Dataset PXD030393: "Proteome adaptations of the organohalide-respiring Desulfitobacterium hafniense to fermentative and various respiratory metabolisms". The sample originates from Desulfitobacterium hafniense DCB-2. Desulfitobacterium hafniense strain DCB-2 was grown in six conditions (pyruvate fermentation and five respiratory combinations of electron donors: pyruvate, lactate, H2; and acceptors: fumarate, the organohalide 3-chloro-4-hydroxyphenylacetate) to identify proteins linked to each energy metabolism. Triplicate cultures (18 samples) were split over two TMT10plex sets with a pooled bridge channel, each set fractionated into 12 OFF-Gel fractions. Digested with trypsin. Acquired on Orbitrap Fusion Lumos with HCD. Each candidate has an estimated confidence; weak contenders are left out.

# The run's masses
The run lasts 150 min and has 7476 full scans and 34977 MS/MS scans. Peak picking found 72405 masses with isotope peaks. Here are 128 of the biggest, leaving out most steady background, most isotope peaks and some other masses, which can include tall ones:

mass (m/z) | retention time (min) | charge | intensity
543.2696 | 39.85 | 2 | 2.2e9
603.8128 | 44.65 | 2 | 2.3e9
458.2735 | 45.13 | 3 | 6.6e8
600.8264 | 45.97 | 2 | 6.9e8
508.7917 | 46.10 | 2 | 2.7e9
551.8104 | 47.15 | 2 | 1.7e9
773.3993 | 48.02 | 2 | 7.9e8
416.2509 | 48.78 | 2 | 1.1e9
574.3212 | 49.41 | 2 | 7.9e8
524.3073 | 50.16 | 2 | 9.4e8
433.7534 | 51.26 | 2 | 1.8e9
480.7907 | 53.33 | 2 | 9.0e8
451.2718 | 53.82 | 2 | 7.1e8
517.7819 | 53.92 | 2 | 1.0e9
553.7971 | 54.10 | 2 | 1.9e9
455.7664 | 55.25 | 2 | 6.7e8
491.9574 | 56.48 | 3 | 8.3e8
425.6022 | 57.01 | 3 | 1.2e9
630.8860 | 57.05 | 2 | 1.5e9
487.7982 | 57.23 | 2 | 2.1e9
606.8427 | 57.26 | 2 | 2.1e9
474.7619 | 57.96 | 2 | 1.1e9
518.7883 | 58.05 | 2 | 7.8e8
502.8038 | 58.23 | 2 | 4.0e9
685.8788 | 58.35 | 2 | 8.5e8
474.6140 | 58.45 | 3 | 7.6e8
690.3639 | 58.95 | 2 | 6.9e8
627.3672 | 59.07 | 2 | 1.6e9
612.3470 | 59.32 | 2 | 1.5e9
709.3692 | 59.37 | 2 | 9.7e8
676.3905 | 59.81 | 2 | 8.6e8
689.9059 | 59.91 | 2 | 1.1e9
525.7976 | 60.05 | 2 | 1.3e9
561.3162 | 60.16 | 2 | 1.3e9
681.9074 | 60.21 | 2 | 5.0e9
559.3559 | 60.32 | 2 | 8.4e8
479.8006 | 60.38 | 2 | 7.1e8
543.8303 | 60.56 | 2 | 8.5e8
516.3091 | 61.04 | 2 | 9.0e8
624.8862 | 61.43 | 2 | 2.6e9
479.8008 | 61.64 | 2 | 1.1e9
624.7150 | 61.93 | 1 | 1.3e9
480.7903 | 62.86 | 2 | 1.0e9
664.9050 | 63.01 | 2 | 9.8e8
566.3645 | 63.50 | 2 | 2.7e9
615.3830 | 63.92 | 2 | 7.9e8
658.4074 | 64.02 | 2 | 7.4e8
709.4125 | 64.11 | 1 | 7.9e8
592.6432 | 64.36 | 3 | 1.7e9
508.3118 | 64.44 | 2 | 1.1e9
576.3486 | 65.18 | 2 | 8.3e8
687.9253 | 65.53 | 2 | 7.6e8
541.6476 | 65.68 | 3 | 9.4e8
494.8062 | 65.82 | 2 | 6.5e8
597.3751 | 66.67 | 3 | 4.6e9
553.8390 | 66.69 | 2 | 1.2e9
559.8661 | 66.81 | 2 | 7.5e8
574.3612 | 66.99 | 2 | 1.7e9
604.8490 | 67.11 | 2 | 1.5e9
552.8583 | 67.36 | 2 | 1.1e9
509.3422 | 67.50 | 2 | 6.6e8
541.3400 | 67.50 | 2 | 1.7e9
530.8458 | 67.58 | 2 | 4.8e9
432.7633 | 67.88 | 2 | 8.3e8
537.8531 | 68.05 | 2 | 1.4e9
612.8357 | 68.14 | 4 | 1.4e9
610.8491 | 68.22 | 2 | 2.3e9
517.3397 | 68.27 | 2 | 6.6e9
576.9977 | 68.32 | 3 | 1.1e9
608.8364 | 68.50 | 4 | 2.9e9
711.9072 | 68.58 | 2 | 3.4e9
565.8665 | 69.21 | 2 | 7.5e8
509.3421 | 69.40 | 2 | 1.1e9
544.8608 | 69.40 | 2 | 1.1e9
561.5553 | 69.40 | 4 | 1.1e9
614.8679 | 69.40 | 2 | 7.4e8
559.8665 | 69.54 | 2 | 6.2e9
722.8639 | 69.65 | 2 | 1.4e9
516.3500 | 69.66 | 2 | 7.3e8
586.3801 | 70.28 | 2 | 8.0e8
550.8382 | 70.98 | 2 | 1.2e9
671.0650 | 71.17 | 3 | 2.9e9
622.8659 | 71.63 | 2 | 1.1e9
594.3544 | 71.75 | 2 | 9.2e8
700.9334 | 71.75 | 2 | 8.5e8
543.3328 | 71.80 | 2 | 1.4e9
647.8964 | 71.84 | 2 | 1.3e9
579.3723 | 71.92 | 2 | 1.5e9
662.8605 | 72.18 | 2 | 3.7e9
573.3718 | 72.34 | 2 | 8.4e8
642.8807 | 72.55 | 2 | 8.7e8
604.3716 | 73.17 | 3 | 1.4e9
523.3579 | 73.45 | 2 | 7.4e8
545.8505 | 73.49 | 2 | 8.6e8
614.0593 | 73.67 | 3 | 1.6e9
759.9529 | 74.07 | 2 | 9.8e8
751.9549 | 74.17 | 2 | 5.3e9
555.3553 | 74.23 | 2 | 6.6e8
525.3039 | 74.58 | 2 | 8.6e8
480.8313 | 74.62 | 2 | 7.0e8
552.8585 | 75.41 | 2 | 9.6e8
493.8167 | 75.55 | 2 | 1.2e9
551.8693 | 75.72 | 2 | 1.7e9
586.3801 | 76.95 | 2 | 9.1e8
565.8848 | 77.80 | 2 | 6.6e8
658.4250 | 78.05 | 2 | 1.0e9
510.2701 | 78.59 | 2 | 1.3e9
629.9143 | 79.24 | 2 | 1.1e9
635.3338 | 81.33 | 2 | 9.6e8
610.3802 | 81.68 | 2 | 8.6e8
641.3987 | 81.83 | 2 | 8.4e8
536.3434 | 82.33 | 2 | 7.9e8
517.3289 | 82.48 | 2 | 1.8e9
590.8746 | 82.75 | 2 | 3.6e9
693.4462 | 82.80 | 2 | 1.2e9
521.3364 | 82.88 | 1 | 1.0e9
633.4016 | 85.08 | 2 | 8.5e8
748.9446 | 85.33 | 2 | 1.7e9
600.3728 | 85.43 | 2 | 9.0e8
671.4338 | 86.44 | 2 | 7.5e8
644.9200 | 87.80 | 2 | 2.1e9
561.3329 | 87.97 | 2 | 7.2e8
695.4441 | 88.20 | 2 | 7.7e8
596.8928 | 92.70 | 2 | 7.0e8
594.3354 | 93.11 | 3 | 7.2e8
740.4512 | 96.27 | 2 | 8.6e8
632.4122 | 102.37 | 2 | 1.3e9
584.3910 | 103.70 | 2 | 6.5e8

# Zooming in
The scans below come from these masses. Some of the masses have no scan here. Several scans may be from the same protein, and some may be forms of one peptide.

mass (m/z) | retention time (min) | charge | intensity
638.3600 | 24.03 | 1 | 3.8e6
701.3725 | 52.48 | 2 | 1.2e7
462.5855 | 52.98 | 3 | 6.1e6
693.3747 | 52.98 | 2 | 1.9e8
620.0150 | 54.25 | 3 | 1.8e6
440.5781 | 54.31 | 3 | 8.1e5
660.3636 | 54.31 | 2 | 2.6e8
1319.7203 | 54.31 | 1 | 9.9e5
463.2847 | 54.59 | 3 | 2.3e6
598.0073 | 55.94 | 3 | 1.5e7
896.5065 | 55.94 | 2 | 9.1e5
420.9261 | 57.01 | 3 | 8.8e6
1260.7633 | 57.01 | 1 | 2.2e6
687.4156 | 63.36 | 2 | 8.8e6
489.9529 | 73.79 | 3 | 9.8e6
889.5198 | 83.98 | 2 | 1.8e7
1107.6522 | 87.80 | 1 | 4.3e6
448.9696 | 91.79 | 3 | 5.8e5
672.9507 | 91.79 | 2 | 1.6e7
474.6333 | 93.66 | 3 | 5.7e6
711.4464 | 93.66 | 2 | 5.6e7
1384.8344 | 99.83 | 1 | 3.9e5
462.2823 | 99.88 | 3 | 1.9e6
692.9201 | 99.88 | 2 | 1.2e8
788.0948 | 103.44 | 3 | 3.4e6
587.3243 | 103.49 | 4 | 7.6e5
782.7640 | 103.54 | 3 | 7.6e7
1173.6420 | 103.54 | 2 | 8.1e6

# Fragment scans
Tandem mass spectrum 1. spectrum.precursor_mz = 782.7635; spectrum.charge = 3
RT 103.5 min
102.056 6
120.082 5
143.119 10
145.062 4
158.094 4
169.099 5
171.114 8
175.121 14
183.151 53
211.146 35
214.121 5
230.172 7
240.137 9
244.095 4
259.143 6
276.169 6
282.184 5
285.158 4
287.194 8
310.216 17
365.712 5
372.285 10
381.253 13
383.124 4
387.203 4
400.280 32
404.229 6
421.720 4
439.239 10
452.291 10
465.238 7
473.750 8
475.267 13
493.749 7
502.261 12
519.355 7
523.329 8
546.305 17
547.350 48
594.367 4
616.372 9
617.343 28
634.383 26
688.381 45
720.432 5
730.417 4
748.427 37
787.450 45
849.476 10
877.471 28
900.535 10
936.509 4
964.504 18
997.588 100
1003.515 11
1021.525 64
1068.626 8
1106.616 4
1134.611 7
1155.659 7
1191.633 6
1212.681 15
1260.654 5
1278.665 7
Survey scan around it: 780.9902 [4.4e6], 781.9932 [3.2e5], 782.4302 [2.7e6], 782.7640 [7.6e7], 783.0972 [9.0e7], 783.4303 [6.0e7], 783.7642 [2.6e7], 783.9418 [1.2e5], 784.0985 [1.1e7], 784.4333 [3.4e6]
Plausible peptides:
1) [TMT6plex]-GLFSNESGLGSAPIVAAAAQTR - 99%
From: Amino acid carrier protein (Dhaf_4884, B8G0E2)
Fragment annotation:
997.588  y10+
1021.525  b8+
183.151  int. PI-CO
547.350  b3+
787.450  y8+
688.381  y7+
748.427  b5+
211.146  int. PI
400.280  b2+
877.471  b6+
617.343  y6+
634.383  b4+
964.504  b7+
546.305  y5+
310.216  int. PIV
1212.681  y13+
175.121  y1+
381.253  int. APIV
475.267  y4+
1003.515  b8-H2O+
900.535  y9+
372.285  a2+
849.476  a6+
143.119  int. GL-CO
452.291  int. PIVAA
616.372  b4-H2O+
1068.626  y11+
523.329  int. PIVAAA
171.114  int. GL
287.194  b1+
519.355  a3+
1155.659  y12+
1134.611  b9+
230.172  intact tag
1278.665  b11+
102.056  immonium E
259.143  y2-NH3+
1191.633  b10+
404.229  y3+
276.169  y2+
120.082  immonium F
720.432  a5+
1260.654  b11-H2O+
169.099  int. AP
214.121  int. AAA
282.184  int. API
285.158  int. AAAA
158.094  y1-NH3+
1106.616  a9+
387.203  y3-NH3+
730.417  b5-H2O+
936.509  a7+
244.095  int. NE
145.062  int. SG

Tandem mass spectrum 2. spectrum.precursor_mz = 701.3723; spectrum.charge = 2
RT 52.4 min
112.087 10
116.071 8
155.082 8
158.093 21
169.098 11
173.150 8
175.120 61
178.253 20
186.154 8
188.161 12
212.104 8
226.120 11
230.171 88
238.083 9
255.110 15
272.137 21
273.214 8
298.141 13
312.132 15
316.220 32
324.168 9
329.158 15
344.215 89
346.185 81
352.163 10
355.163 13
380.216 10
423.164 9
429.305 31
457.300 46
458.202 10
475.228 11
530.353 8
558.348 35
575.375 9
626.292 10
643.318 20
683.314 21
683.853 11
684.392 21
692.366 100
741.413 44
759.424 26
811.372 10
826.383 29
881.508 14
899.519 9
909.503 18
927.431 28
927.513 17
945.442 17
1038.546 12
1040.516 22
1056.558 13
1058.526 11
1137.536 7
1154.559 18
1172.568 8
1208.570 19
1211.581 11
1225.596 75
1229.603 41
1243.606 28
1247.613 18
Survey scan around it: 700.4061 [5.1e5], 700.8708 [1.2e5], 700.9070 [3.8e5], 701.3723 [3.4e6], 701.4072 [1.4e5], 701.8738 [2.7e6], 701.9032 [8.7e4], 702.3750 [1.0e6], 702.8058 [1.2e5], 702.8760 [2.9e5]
Plausible peptides: not identified

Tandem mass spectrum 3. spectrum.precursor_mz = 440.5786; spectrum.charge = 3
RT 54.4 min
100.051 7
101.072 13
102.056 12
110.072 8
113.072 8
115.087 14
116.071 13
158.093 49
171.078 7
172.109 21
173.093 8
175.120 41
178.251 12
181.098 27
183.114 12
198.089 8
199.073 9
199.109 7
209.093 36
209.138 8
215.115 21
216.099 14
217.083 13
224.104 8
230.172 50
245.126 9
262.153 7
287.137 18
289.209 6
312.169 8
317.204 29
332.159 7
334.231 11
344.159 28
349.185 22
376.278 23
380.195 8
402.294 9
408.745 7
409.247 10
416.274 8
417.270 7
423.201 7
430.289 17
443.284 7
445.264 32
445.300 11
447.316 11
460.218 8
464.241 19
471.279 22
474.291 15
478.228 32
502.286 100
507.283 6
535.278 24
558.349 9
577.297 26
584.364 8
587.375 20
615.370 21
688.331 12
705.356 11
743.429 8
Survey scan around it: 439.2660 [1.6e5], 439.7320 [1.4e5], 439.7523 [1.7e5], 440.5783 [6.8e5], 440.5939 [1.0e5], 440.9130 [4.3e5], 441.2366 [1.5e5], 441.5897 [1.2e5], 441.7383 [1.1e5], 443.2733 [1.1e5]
Plausible peptides:
1) [TMT6plex]-SQGLQVESSR - 99%
From: Translation initiation factor IF-2 (infB, Q24UI6)
Fragment annotation:
502.286  b3+
230.172  intact tag
158.093  y1-NH3+
175.120  y1+
445.264  b2+
478.228  y4+
317.204  b1+
577.297  y5+
349.185  y3+
615.370  b4+
587.375  a4+
474.291  a3+
217.083  int. ES
101.072  immonium Q
688.331  y6-NH3+
102.056  immonium E
705.356  y6+
199.073  int. ES-H2O
245.126  y2-NH3+
460.218  y4-H2O+
743.429  b5+
417.270  a2+
332.159  y3-NH3+
262.153  y2+
289.209  a1+

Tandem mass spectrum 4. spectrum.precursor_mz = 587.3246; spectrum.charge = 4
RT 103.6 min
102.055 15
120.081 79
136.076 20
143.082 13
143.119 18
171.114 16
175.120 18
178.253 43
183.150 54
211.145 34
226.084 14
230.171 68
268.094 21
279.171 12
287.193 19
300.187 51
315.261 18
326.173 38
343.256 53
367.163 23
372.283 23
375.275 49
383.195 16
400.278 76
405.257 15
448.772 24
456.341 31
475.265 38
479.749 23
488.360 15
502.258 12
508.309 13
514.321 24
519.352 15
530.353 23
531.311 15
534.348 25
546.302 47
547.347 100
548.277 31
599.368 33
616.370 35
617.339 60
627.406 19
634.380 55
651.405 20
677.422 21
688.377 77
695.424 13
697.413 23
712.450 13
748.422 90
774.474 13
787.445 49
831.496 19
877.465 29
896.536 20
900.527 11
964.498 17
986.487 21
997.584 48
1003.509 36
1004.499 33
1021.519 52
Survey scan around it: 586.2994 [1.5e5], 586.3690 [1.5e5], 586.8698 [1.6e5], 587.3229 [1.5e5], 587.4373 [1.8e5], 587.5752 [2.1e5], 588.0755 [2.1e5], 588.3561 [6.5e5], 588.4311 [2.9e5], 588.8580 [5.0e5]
The same neutral mass as scan 1, at another charge and at about the same time. Shared peaks include that scan's y1+, y4+, y5+, y6+, y7+, y8+, y9+ and y10+.
Plausible peptides:
1) [TMT6plex]-GLFSNESGLGSAPIVAAAAQTR - 99%
From: Amino acid carrier protein (Dhaf_4884, B8G0E2)
Fragment annotation:
547.347  b3+
748.422  b5+
120.081  immonium F
688.377  y7+
400.278  b2+
230.171  intact tag
617.339  y6+
634.380  b4+
183.150  int. PI-CO
1021.519  b8+
787.445  y8+
997.584  y10+
546.302  y5+
475.265  y4+
1003.509  b8-H2O+
616.370  b4-H2O+
211.145  int. PI
1004.499  b8-NH3+
877.465  b6+
372.283  a2+
287.193  b1+
143.119  int. GL-CO
175.120  y1+
964.498  b7+
171.114  int. GL
102.055  immonium E
519.352  a3+
143.082  int. AA
900.527  y9+

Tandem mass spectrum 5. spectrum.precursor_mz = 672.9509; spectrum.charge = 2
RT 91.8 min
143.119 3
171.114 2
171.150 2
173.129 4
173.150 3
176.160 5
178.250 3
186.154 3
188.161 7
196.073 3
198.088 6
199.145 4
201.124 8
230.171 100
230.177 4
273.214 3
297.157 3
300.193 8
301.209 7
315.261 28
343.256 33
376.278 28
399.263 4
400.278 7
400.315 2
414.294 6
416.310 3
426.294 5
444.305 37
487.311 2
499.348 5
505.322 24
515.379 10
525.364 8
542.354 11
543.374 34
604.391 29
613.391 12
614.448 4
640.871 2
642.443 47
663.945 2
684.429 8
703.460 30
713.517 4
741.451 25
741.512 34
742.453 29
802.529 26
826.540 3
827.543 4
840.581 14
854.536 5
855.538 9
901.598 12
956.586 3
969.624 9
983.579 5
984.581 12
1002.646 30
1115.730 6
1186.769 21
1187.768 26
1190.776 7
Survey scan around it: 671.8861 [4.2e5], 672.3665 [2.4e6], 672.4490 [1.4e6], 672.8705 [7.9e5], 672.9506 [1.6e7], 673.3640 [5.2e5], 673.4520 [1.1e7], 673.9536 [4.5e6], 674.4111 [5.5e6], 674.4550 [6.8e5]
Plausible peptides:
1) [TMT6plex]-ITVVVVEK[TMT6plex] - 99%
From: Large ribosomal subunit protein uL22 (rplV, B8G1X1)
Fragment annotation:
230.171  intact tag
642.443  b4+
444.305  b2+
543.374  b3+
741.512  b5+
343.256  b1+
1002.646  y7+
703.460  y4+
604.391  y3+
315.261  a1+
376.278  y1+
802.529  y5+
505.322  y2+
840.581  b6+
901.598  y6+
515.379  a3+
969.624  b7+
201.124  int. TV
525.364  b3-H2O+
300.193  int. TVV
426.294  b2-H2O+
173.129  int. TV-CO
614.448  a4+
199.145  int. VV
399.263  int. TVVV
713.517  a5+
416.310  a2+
171.150  int. VV-CO
663.945  p-H2O++
487.311  y2-H2O+

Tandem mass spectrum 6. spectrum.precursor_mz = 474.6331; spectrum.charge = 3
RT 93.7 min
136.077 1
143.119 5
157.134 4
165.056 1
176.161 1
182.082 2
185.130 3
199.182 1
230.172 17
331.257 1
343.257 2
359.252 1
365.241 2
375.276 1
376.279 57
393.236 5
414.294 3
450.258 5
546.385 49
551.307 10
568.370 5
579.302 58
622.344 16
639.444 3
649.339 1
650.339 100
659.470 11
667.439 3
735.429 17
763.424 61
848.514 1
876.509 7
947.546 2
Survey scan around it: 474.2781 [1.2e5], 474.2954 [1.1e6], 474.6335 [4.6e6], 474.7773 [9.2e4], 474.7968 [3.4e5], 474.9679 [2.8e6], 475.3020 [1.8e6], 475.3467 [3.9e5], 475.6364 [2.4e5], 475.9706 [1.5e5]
Plausible peptides:
1) [TMT6plex]-YGEALLAVK[TMT6plex] - 99%
From: Amino acid carrier protein (Dhaf_4884, B8G0E2)
Fragment annotation:
650.339  b4+
763.424  b5+
579.302  b3+
376.279  y1+
546.385  y3+
230.172  intact tag
735.429  a5+
622.344  a4+
659.470  y4+
551.307  a3+
876.509  b6+
393.236  b1+
450.258  b2+
157.134  int. AL-CO
185.130  int. AL
947.546  b7+
365.241  a1+
848.514  a6+
136.077  immonium Y
359.252  y1-NH3+

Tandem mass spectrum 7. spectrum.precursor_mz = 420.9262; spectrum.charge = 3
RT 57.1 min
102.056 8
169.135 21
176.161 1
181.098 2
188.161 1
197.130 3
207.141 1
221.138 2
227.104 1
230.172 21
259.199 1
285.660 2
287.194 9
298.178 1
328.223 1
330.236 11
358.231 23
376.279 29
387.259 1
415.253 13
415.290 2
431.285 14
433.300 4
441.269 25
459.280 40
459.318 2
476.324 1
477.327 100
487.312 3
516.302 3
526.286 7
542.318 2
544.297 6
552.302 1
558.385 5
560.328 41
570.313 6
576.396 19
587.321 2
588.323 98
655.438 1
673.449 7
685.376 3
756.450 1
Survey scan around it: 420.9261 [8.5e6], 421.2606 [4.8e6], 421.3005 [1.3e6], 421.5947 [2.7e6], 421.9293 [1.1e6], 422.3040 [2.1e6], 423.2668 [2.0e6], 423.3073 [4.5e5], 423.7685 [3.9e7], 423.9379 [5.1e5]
Plausible peptides:
1) [TMT6plex]-GATEPVTK[TMT6plex] - 99%
From: Large ribosomal subunit protein uL22 (rplV, B8G1X1)
Fragment annotation:
477.327  y2+
588.323  b4+
560.328  a4+
459.280  b3+
376.279  y1+
441.269  b3-H2O+
358.231  b2+
169.135  int. PV-CO
230.172  intact tag
576.396  y3+
431.285  a3+
415.253  p-NH3+++
330.236  a2+
287.194  b1+
102.056  immonium E
673.449  y4+
570.313  b4-H2O+
558.385  y3-H2O+
197.130  int. PV
685.376  b5+
459.318  y2-H2O+
298.178  int. PVT
259.199  a1+
328.223  y4-H2O++
227.104  int. EP
655.438  y4-H2O+

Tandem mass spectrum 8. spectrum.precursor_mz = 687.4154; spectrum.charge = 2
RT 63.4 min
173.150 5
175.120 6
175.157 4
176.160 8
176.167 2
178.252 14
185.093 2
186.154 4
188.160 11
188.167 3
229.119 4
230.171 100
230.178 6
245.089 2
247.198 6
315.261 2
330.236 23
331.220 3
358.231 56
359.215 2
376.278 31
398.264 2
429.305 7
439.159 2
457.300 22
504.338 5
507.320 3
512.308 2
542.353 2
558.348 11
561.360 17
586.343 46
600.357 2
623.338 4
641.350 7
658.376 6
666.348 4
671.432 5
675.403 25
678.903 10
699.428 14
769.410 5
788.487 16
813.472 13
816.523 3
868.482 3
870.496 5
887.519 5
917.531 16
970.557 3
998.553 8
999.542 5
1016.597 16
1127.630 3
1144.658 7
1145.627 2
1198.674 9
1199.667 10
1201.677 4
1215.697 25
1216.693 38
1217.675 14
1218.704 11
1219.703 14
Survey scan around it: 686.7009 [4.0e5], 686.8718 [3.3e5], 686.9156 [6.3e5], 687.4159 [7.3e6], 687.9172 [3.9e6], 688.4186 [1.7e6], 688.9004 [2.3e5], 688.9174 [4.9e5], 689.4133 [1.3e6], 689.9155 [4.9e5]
Plausible peptides:
1) [TMT6plex]-QVEINGQK[TMT6plex] - 99%
From: Translation initiation factor IF-2 (infB, Q24UI6)
Fragment annotation:
230.171  intact tag
358.231  b1+
586.343  b3+
376.278  y1+
675.403  y4+
330.236  a1+
457.300  b2+
561.360  y3+
917.531  y6+
1016.597  y7+
788.487  y5+
699.428  b4+
813.472  b5+
558.348  a3+
678.903  p-NH3++
998.553  b7+
429.305  a2+
658.376  y4-NH3+
504.338  y2+
870.496  b6+
671.432  a4+
229.119  int. VE
970.557  a7+

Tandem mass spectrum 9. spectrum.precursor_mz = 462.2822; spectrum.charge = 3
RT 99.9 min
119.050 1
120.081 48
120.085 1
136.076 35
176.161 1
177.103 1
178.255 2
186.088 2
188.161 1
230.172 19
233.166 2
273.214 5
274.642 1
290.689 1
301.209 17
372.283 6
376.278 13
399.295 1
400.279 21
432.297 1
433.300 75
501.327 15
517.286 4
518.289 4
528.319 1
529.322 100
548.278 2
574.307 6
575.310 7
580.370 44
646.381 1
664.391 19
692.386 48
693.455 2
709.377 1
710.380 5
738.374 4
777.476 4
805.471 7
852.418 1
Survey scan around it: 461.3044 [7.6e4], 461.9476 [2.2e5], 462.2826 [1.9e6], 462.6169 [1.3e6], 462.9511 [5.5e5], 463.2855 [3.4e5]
Plausible peptides:
1) [TMT6plex]-AVEYLFGK[TMT6plex] - 99%
From: Amino acid carrier protein (Dhaf_4884, B8G0E2)
Fragment annotation:
529.322  b3+
433.300  y2+
692.386  b4+
120.081  immonium F
580.370  y3+
136.076  immonium Y
400.279  b2+
230.172  intact tag
664.391  a4+
301.209  b1+
501.327  a3+
376.278  y1+
805.471  b5+
372.283  a2+
273.214  a1+
777.476  a5+
693.455  y4+
290.689  y3++

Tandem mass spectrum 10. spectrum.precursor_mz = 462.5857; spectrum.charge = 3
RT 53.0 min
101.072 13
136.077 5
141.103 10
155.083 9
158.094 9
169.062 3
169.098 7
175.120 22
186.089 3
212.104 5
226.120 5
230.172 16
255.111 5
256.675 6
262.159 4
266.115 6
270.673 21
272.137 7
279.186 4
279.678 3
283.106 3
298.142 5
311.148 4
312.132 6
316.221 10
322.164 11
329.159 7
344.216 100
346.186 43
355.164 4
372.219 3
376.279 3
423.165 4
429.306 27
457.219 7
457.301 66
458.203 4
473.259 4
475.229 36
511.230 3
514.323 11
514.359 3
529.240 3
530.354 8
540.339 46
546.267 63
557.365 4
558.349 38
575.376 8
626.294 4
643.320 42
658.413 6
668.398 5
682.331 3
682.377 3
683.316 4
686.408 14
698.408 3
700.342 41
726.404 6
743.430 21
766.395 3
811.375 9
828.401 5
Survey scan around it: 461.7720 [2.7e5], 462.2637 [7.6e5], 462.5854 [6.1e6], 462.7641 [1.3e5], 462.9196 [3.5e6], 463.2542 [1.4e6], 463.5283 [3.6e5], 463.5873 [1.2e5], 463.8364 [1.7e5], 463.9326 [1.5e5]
Plausible peptides:
1) [TMT6plex]-NLTQGPAEGNR - 99%
From: Translation initiation factor IF-2 (infB, Q24UI6)
Fragment annotation:
344.216  b1+
457.301  b2+
546.267  y5+
540.339  b3-H2O+
346.186  y3+
643.320  y6+
700.342  y7+
558.349  b3+
475.229  y4+
429.306  a2+
175.120  y1+
743.430  b5+
230.172  intact tag
686.408  b4+
101.072  immonium Q
322.164  y6++
316.221  a1+
141.103  int. PA-CO
155.083  int. GP
811.375  y8-NH3+
158.094  y1-NH3+
530.354  a3+
169.098  int. PA
329.159  y3-NH3+
457.219  y4-H2O+
272.137  y2-NH3+
658.413  a4+
726.404  b5-NH3+
828.401  y8+
298.142  int. PAE
668.398  b4-H2O+
226.120  int. GPA
683.316  y7-NH3+
626.294  y6-NH3+
458.203  y4-NH3+
355.164  int. GPAE
529.240  y5-NH3+
682.331  y7-H2O+
186.089  int. QG

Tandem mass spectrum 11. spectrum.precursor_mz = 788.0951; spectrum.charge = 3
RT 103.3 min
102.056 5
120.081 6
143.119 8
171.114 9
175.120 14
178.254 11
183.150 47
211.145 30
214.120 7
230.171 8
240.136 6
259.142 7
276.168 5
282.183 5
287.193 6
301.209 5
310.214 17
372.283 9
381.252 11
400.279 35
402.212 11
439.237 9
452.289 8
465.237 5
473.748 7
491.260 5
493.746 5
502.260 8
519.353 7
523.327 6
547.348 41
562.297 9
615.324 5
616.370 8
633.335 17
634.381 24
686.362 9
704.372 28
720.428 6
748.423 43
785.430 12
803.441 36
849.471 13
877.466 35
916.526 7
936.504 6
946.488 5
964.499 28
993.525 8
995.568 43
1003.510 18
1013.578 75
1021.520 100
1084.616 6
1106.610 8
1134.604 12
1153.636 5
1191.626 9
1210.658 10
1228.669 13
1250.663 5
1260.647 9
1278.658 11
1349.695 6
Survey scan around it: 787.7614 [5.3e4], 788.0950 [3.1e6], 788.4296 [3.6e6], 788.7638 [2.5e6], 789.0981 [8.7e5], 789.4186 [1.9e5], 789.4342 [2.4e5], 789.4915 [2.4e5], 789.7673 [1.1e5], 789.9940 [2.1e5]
Plausible peptides: no peptide assigned

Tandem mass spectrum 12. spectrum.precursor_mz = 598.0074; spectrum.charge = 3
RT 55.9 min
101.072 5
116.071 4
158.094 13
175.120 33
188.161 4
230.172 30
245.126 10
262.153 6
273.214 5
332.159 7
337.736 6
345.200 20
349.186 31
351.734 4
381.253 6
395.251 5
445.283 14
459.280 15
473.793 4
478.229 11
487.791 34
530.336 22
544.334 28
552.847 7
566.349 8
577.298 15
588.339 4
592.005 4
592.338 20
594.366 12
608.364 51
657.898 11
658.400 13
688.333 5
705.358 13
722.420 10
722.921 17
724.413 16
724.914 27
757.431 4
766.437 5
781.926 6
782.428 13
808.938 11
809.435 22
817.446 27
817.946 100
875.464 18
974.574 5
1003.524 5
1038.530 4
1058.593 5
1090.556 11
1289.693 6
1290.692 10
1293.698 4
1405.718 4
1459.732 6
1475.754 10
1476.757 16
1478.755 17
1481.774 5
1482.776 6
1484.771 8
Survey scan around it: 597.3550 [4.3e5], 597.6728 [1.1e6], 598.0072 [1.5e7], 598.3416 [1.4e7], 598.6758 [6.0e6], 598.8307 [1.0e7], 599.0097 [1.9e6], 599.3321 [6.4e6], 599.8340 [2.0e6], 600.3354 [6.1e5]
Against scan 3, this peptide measures about 472.29 Da heavier. The peaks in common include scan 3's y1+, y2+, y3+, y4+, y5+ and y6+. Shifted by that mass: scan 3's b3+ to 974.574 (b5+ here).
Plausible peptides:
1) [TMT6plex]-DK[TMT6plex]SQGLQVESSR - 99%
From: Translation initiation factor IF-2 (infB, Q24UI6)
Fragment annotation:
608.364  b7++
487.791  b5++
175.120  y1+
349.186  y3+
230.172  intact tag
544.334  b6++
724.914  y11++ isotope
592.338  p-NH3+++
345.200  b1+
875.464  y8+
722.921  b9++ isotope
724.413  y11++
459.280  b4++
577.298  y5+
158.094  y1-NH3+
658.400  b8++ isotope
705.358  y6+
1090.556  y10+
478.229  y4+
657.898  b8++
722.420  b9++
245.126  y2-NH3+
332.159  y3-NH3+
262.153  y2+
395.251  b3++
1003.524  y9+
974.574  b5+
688.333  y6-NH3+
101.072  immonium Q
351.734  b2++
592.005  p-H2O+++

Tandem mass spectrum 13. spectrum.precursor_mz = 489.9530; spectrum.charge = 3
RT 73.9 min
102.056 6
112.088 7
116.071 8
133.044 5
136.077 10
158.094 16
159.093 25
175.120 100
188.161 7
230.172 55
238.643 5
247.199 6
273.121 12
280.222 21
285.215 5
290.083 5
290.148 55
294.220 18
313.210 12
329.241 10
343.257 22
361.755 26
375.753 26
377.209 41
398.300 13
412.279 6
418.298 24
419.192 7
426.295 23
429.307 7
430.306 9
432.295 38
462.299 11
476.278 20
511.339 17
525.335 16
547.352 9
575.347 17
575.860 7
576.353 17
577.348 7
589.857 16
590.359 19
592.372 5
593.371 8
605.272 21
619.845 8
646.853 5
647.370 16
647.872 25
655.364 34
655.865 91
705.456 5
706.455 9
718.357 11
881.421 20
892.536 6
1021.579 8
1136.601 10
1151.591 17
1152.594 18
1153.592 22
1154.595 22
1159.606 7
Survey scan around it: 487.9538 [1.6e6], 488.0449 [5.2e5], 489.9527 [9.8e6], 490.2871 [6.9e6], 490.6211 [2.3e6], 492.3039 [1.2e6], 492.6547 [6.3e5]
Plausible peptides:
1) [TMT6plex]-K[TMT6plex]YLWEDR - 99%
From: Amino acid carrier protein (Dhaf_4884, B8G0E2)
Fragment annotation:
175.120  y1+
230.172  intact tag
290.148  y2+
432.295  b3++
375.753  b2++
159.093  immonium W
647.872  b6++ isotope
605.272  y4+
881.421  y6+
590.359  b5++ isotope
294.220  b1++
589.857  b5++
647.370  b6++
158.094  y1-NH3+
525.335  b4++
273.121  y2-NH3+
718.357  y5+
136.077  immonium Y
419.192  y3+
112.088  immonium R-NH3
102.056  immonium E

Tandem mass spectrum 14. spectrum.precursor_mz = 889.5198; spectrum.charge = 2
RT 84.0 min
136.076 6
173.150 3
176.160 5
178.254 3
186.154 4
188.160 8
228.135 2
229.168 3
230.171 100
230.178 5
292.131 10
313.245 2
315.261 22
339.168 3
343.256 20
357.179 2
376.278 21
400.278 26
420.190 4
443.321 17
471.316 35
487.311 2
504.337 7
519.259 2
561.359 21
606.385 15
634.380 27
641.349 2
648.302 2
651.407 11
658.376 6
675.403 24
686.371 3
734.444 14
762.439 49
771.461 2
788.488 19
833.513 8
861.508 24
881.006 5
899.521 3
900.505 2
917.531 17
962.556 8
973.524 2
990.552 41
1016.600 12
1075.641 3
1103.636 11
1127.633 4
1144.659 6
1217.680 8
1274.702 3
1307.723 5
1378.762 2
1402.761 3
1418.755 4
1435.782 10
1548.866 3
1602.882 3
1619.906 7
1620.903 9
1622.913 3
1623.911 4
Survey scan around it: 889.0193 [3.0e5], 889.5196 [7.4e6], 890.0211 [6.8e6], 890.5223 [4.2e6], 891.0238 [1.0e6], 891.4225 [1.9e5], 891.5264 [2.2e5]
Relative to scan 8, the neutral mass is about 404.21 Da heavier. Shared peaks include that scan's y1+, y2+, y3+, y4+, y5+, y6+ and y7+. Shifted by that mass: that scan's b1+ to 762.439 (b5+ here), b2+ to 861.508 (b6+ here), b3+ to 990.552 (b7+ here), b4+ to 1103.636 (b8+ here), b5+ to 1217.680 (b9+ here).
Plausible peptides:
1) [TMT6plex]-IGAYQVEINGQK[TMT6plex] - 99%
From: Translation initiation factor IF-2 (infB, Q24UI6)
Fragment annotation:
230.171  intact tag
762.439  b5+
990.552  b7+
471.316  b3+
634.380  b4+
400.278  b2+
675.403  y4+
861.508  b6+
315.261  a1+
561.359  y3+
376.278  y1+
343.256  b1+
788.488  y5+
917.531  y6+
443.321  a3+
606.385  a4+
734.444  a5+
1016.600  y7+
1103.636  b8+
292.131  int. YQ
1435.782  y11+
962.556  a7+
833.513  a6+
1217.680  b9+
504.337  y2+
1144.659  y8+
136.076  immonium Y
658.376  y4-NH3+
1307.723  y9+
881.006  p-NH3++
1127.633  y8-NH3+
1418.755  y11-NH3+
420.190  int. GAYQ
1274.702  b10+
1075.641  a8+
339.168  int. QVE-H2O
899.521  y6-H2O+
1402.761  b11+
1378.762  y10+
357.179  int. QVE
900.505  y6-NH3+
771.461  y5-NH3+
228.135  int. QV
487.311  y2-NH3+
973.524  b7-NH3+

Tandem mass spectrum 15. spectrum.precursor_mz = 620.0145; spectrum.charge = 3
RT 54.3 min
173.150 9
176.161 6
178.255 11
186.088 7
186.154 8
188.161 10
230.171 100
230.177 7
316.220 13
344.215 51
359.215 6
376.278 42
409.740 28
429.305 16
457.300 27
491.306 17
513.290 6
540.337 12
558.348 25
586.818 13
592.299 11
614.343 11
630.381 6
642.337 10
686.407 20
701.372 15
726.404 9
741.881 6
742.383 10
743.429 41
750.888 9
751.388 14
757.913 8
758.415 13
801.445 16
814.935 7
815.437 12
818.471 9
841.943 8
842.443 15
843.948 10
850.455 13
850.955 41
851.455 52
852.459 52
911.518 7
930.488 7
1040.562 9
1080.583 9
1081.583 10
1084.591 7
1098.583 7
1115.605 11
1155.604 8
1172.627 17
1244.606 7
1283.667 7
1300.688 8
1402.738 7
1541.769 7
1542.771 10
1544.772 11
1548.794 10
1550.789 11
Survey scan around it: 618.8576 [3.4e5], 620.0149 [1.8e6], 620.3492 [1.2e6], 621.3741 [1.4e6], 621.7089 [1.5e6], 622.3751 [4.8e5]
Against scan 10, the neutral mass is about 472.29 Da heavier. Recurring here: that scan's b1+, b2+, b3+, b4+ and b5+. Moved by the same mass: scan 10's y3+ to 818.471 (y5+ here), y6+ to 1115.605 (y8+ here), y7+ to 1172.627 (y9+ here), y8+ to 1300.688 (y10+ here).
Plausible peptides:
1) [TMT6plex]-NLTQGPAEGNRDK[TMT6plex] - 99%
From: Translation initiation factor IF-2 (infB, Q24UI6)
Fragment annotation:
230.171  intact tag
344.215  b1+
376.278  y1+
743.429  b5+
409.740  y5++
457.300  b2+
558.348  b3+
686.407  b4+
491.306  y2+
1172.627  y9+
429.305  a2+
801.445  y5-NH3+
701.372  y11++
316.220  a1+
586.818  y9++
758.415  y12++ isotope
540.337  b3-H2O+
1115.605  y8+
614.343  p-NH3+++
742.383  b12++ isotope
642.337  y10-NH3++
1040.562  b8+
726.404  b5-NH3+
818.471  y5+
1155.604  y9-NH3+
757.913  y12++
1300.688  y10+
930.488  y6-NH3+
1098.583  y8-NH3+
1283.667  y10-NH3+
186.088  int. QG
911.518  b7+
630.381  y3-NH3+
741.881  b12++

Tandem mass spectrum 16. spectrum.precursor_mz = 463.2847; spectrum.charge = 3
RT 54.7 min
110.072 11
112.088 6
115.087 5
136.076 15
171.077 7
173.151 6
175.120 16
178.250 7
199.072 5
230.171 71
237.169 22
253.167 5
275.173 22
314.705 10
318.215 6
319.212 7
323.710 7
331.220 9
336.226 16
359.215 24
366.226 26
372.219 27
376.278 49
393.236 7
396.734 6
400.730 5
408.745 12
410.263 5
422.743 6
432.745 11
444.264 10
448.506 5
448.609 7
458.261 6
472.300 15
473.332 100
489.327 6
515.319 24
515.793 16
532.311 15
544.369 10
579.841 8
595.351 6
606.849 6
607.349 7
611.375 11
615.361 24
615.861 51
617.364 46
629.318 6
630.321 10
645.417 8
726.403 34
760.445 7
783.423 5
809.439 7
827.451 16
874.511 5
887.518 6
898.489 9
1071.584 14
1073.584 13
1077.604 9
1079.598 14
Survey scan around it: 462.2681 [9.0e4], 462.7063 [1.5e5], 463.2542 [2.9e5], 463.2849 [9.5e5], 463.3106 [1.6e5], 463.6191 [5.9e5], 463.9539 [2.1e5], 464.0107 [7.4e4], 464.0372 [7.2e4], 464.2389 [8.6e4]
Plausible peptides:
1) [TMT6plex]-EIRDTAPK[TMT6plex] - 99%
From: Translation initiation factor IF-2 (infB, Q24UI6)
Fragment annotation:
473.332  y2+
230.171  intact tag
376.278  y1+
726.403  b4-NH3+
372.219  b4++
515.319  y7++
359.215  b1+
237.169  y2++
827.451  b5-NH3+
472.300  b2+
611.375  b3-NH3+
314.705  b3++
544.369  y3+
331.220  a1+
898.489  b6-NH3+
645.417  y4+
760.445  y5+
422.743  b5++
112.088  immonium R-NH3
458.261  b6++

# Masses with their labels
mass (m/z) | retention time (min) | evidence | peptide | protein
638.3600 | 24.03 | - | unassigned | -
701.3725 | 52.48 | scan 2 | unassigned | -
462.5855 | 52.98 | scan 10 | [TMT6plex]-NLTQGPAEGNR | infB
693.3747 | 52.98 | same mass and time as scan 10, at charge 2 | [TMT6plex]-NLTQGPAEGNR | infB
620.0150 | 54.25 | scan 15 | [TMT6plex]-NLTQGPAEGNRDK[TMT6plex] | infB
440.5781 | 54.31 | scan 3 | [TMT6plex]-SQGLQVESSR | infB
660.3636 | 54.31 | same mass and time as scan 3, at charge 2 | [TMT6plex]-SQGLQVESSR | infB
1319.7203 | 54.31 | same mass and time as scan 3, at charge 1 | [TMT6plex]-SQGLQVESSR | infB
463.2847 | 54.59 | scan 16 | [TMT6plex]-EIRDTAPK[TMT6plex] | infB
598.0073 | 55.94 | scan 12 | [TMT6plex]-DK[TMT6plex]SQGLQVESSR | infB
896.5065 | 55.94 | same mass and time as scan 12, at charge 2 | [TMT6plex]-DK[TMT6plex]SQGLQVESSR | infB
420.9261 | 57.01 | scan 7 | [TMT6plex]-GATEPVTK[TMT6plex] | rplV
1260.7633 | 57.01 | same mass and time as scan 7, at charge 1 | [TMT6plex]-GATEPVTK[TMT6plex] | rplV
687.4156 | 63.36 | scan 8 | [TMT6plex]-QVEINGQK[TMT6plex] | infB
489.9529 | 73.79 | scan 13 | [TMT6plex]-K[TMT6plex]YLWEDR | Amino acid carrier protein (B8G0E2)
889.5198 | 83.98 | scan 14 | [TMT6plex]-IGAYQVEINGQK[TMT6plex] | infB
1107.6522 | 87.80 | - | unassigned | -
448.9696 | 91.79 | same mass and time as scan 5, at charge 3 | [TMT6plex]-ITVVVVEK[TMT6plex] | rplV
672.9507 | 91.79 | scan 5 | [TMT6plex]-ITVVVVEK[TMT6plex] | rplV
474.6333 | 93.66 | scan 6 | [TMT6plex]-YGEALLAVK[TMT6plex] | Amino acid carrier protein (B8G0E2)
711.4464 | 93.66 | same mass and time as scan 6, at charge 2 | [TMT6plex]-YGEALLAVK[TMT6plex] | Amino acid carrier protein (B8G0E2)
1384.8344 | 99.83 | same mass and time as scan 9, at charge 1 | [TMT6plex]-AVEYLFGK[TMT6plex] | Amino acid carrier protein (B8G0E2)
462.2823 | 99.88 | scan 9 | [TMT6plex]-AVEYLFGK[TMT6plex] | Amino acid carrier protein (B8G0E2)
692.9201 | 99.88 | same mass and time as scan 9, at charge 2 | [TMT6plex]-AVEYLFGK[TMT6plex] | Amino acid carrier protein (B8G0E2)
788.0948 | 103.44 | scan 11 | unassigned | -
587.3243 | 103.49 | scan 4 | [TMT6plex]-GLFSNESGLGSAPIVAAAAQTR | Amino acid carrier protein (B8G0E2)
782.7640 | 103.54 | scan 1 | [TMT6plex]-GLFSNESGLGSAPIVAAAAQTR | Amino acid carrier protein (B8G0E2)
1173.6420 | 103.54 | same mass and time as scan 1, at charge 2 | [TMT6plex]-GLFSNESGLGSAPIVAAAAQTR | Amino acid carrier protein (B8G0E2)

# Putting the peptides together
- Scans 1, 4, 6, 9 and 13: 4 peptides of Amino acid carrier protein (Dhaf_4884, B8G0E2). These scans cover residues 109-117, 269-290, 375-382 and 439-445 of its 460 residues.
- Scans 3, 8, 10, 12, 14, 15 and 16: 7 peptides of Translation initiation factor IF-2 (infB, Q24UI6). These scans cover residues 72-94, 384-391 and 510-521 of its 971 residues.
- Scans 5 and 7: 2 peptides of Large ribosomal subunit protein uL22 (rplV, B8G1X1). These scans cover residues 43-50 and 104-111 of its 114 residues.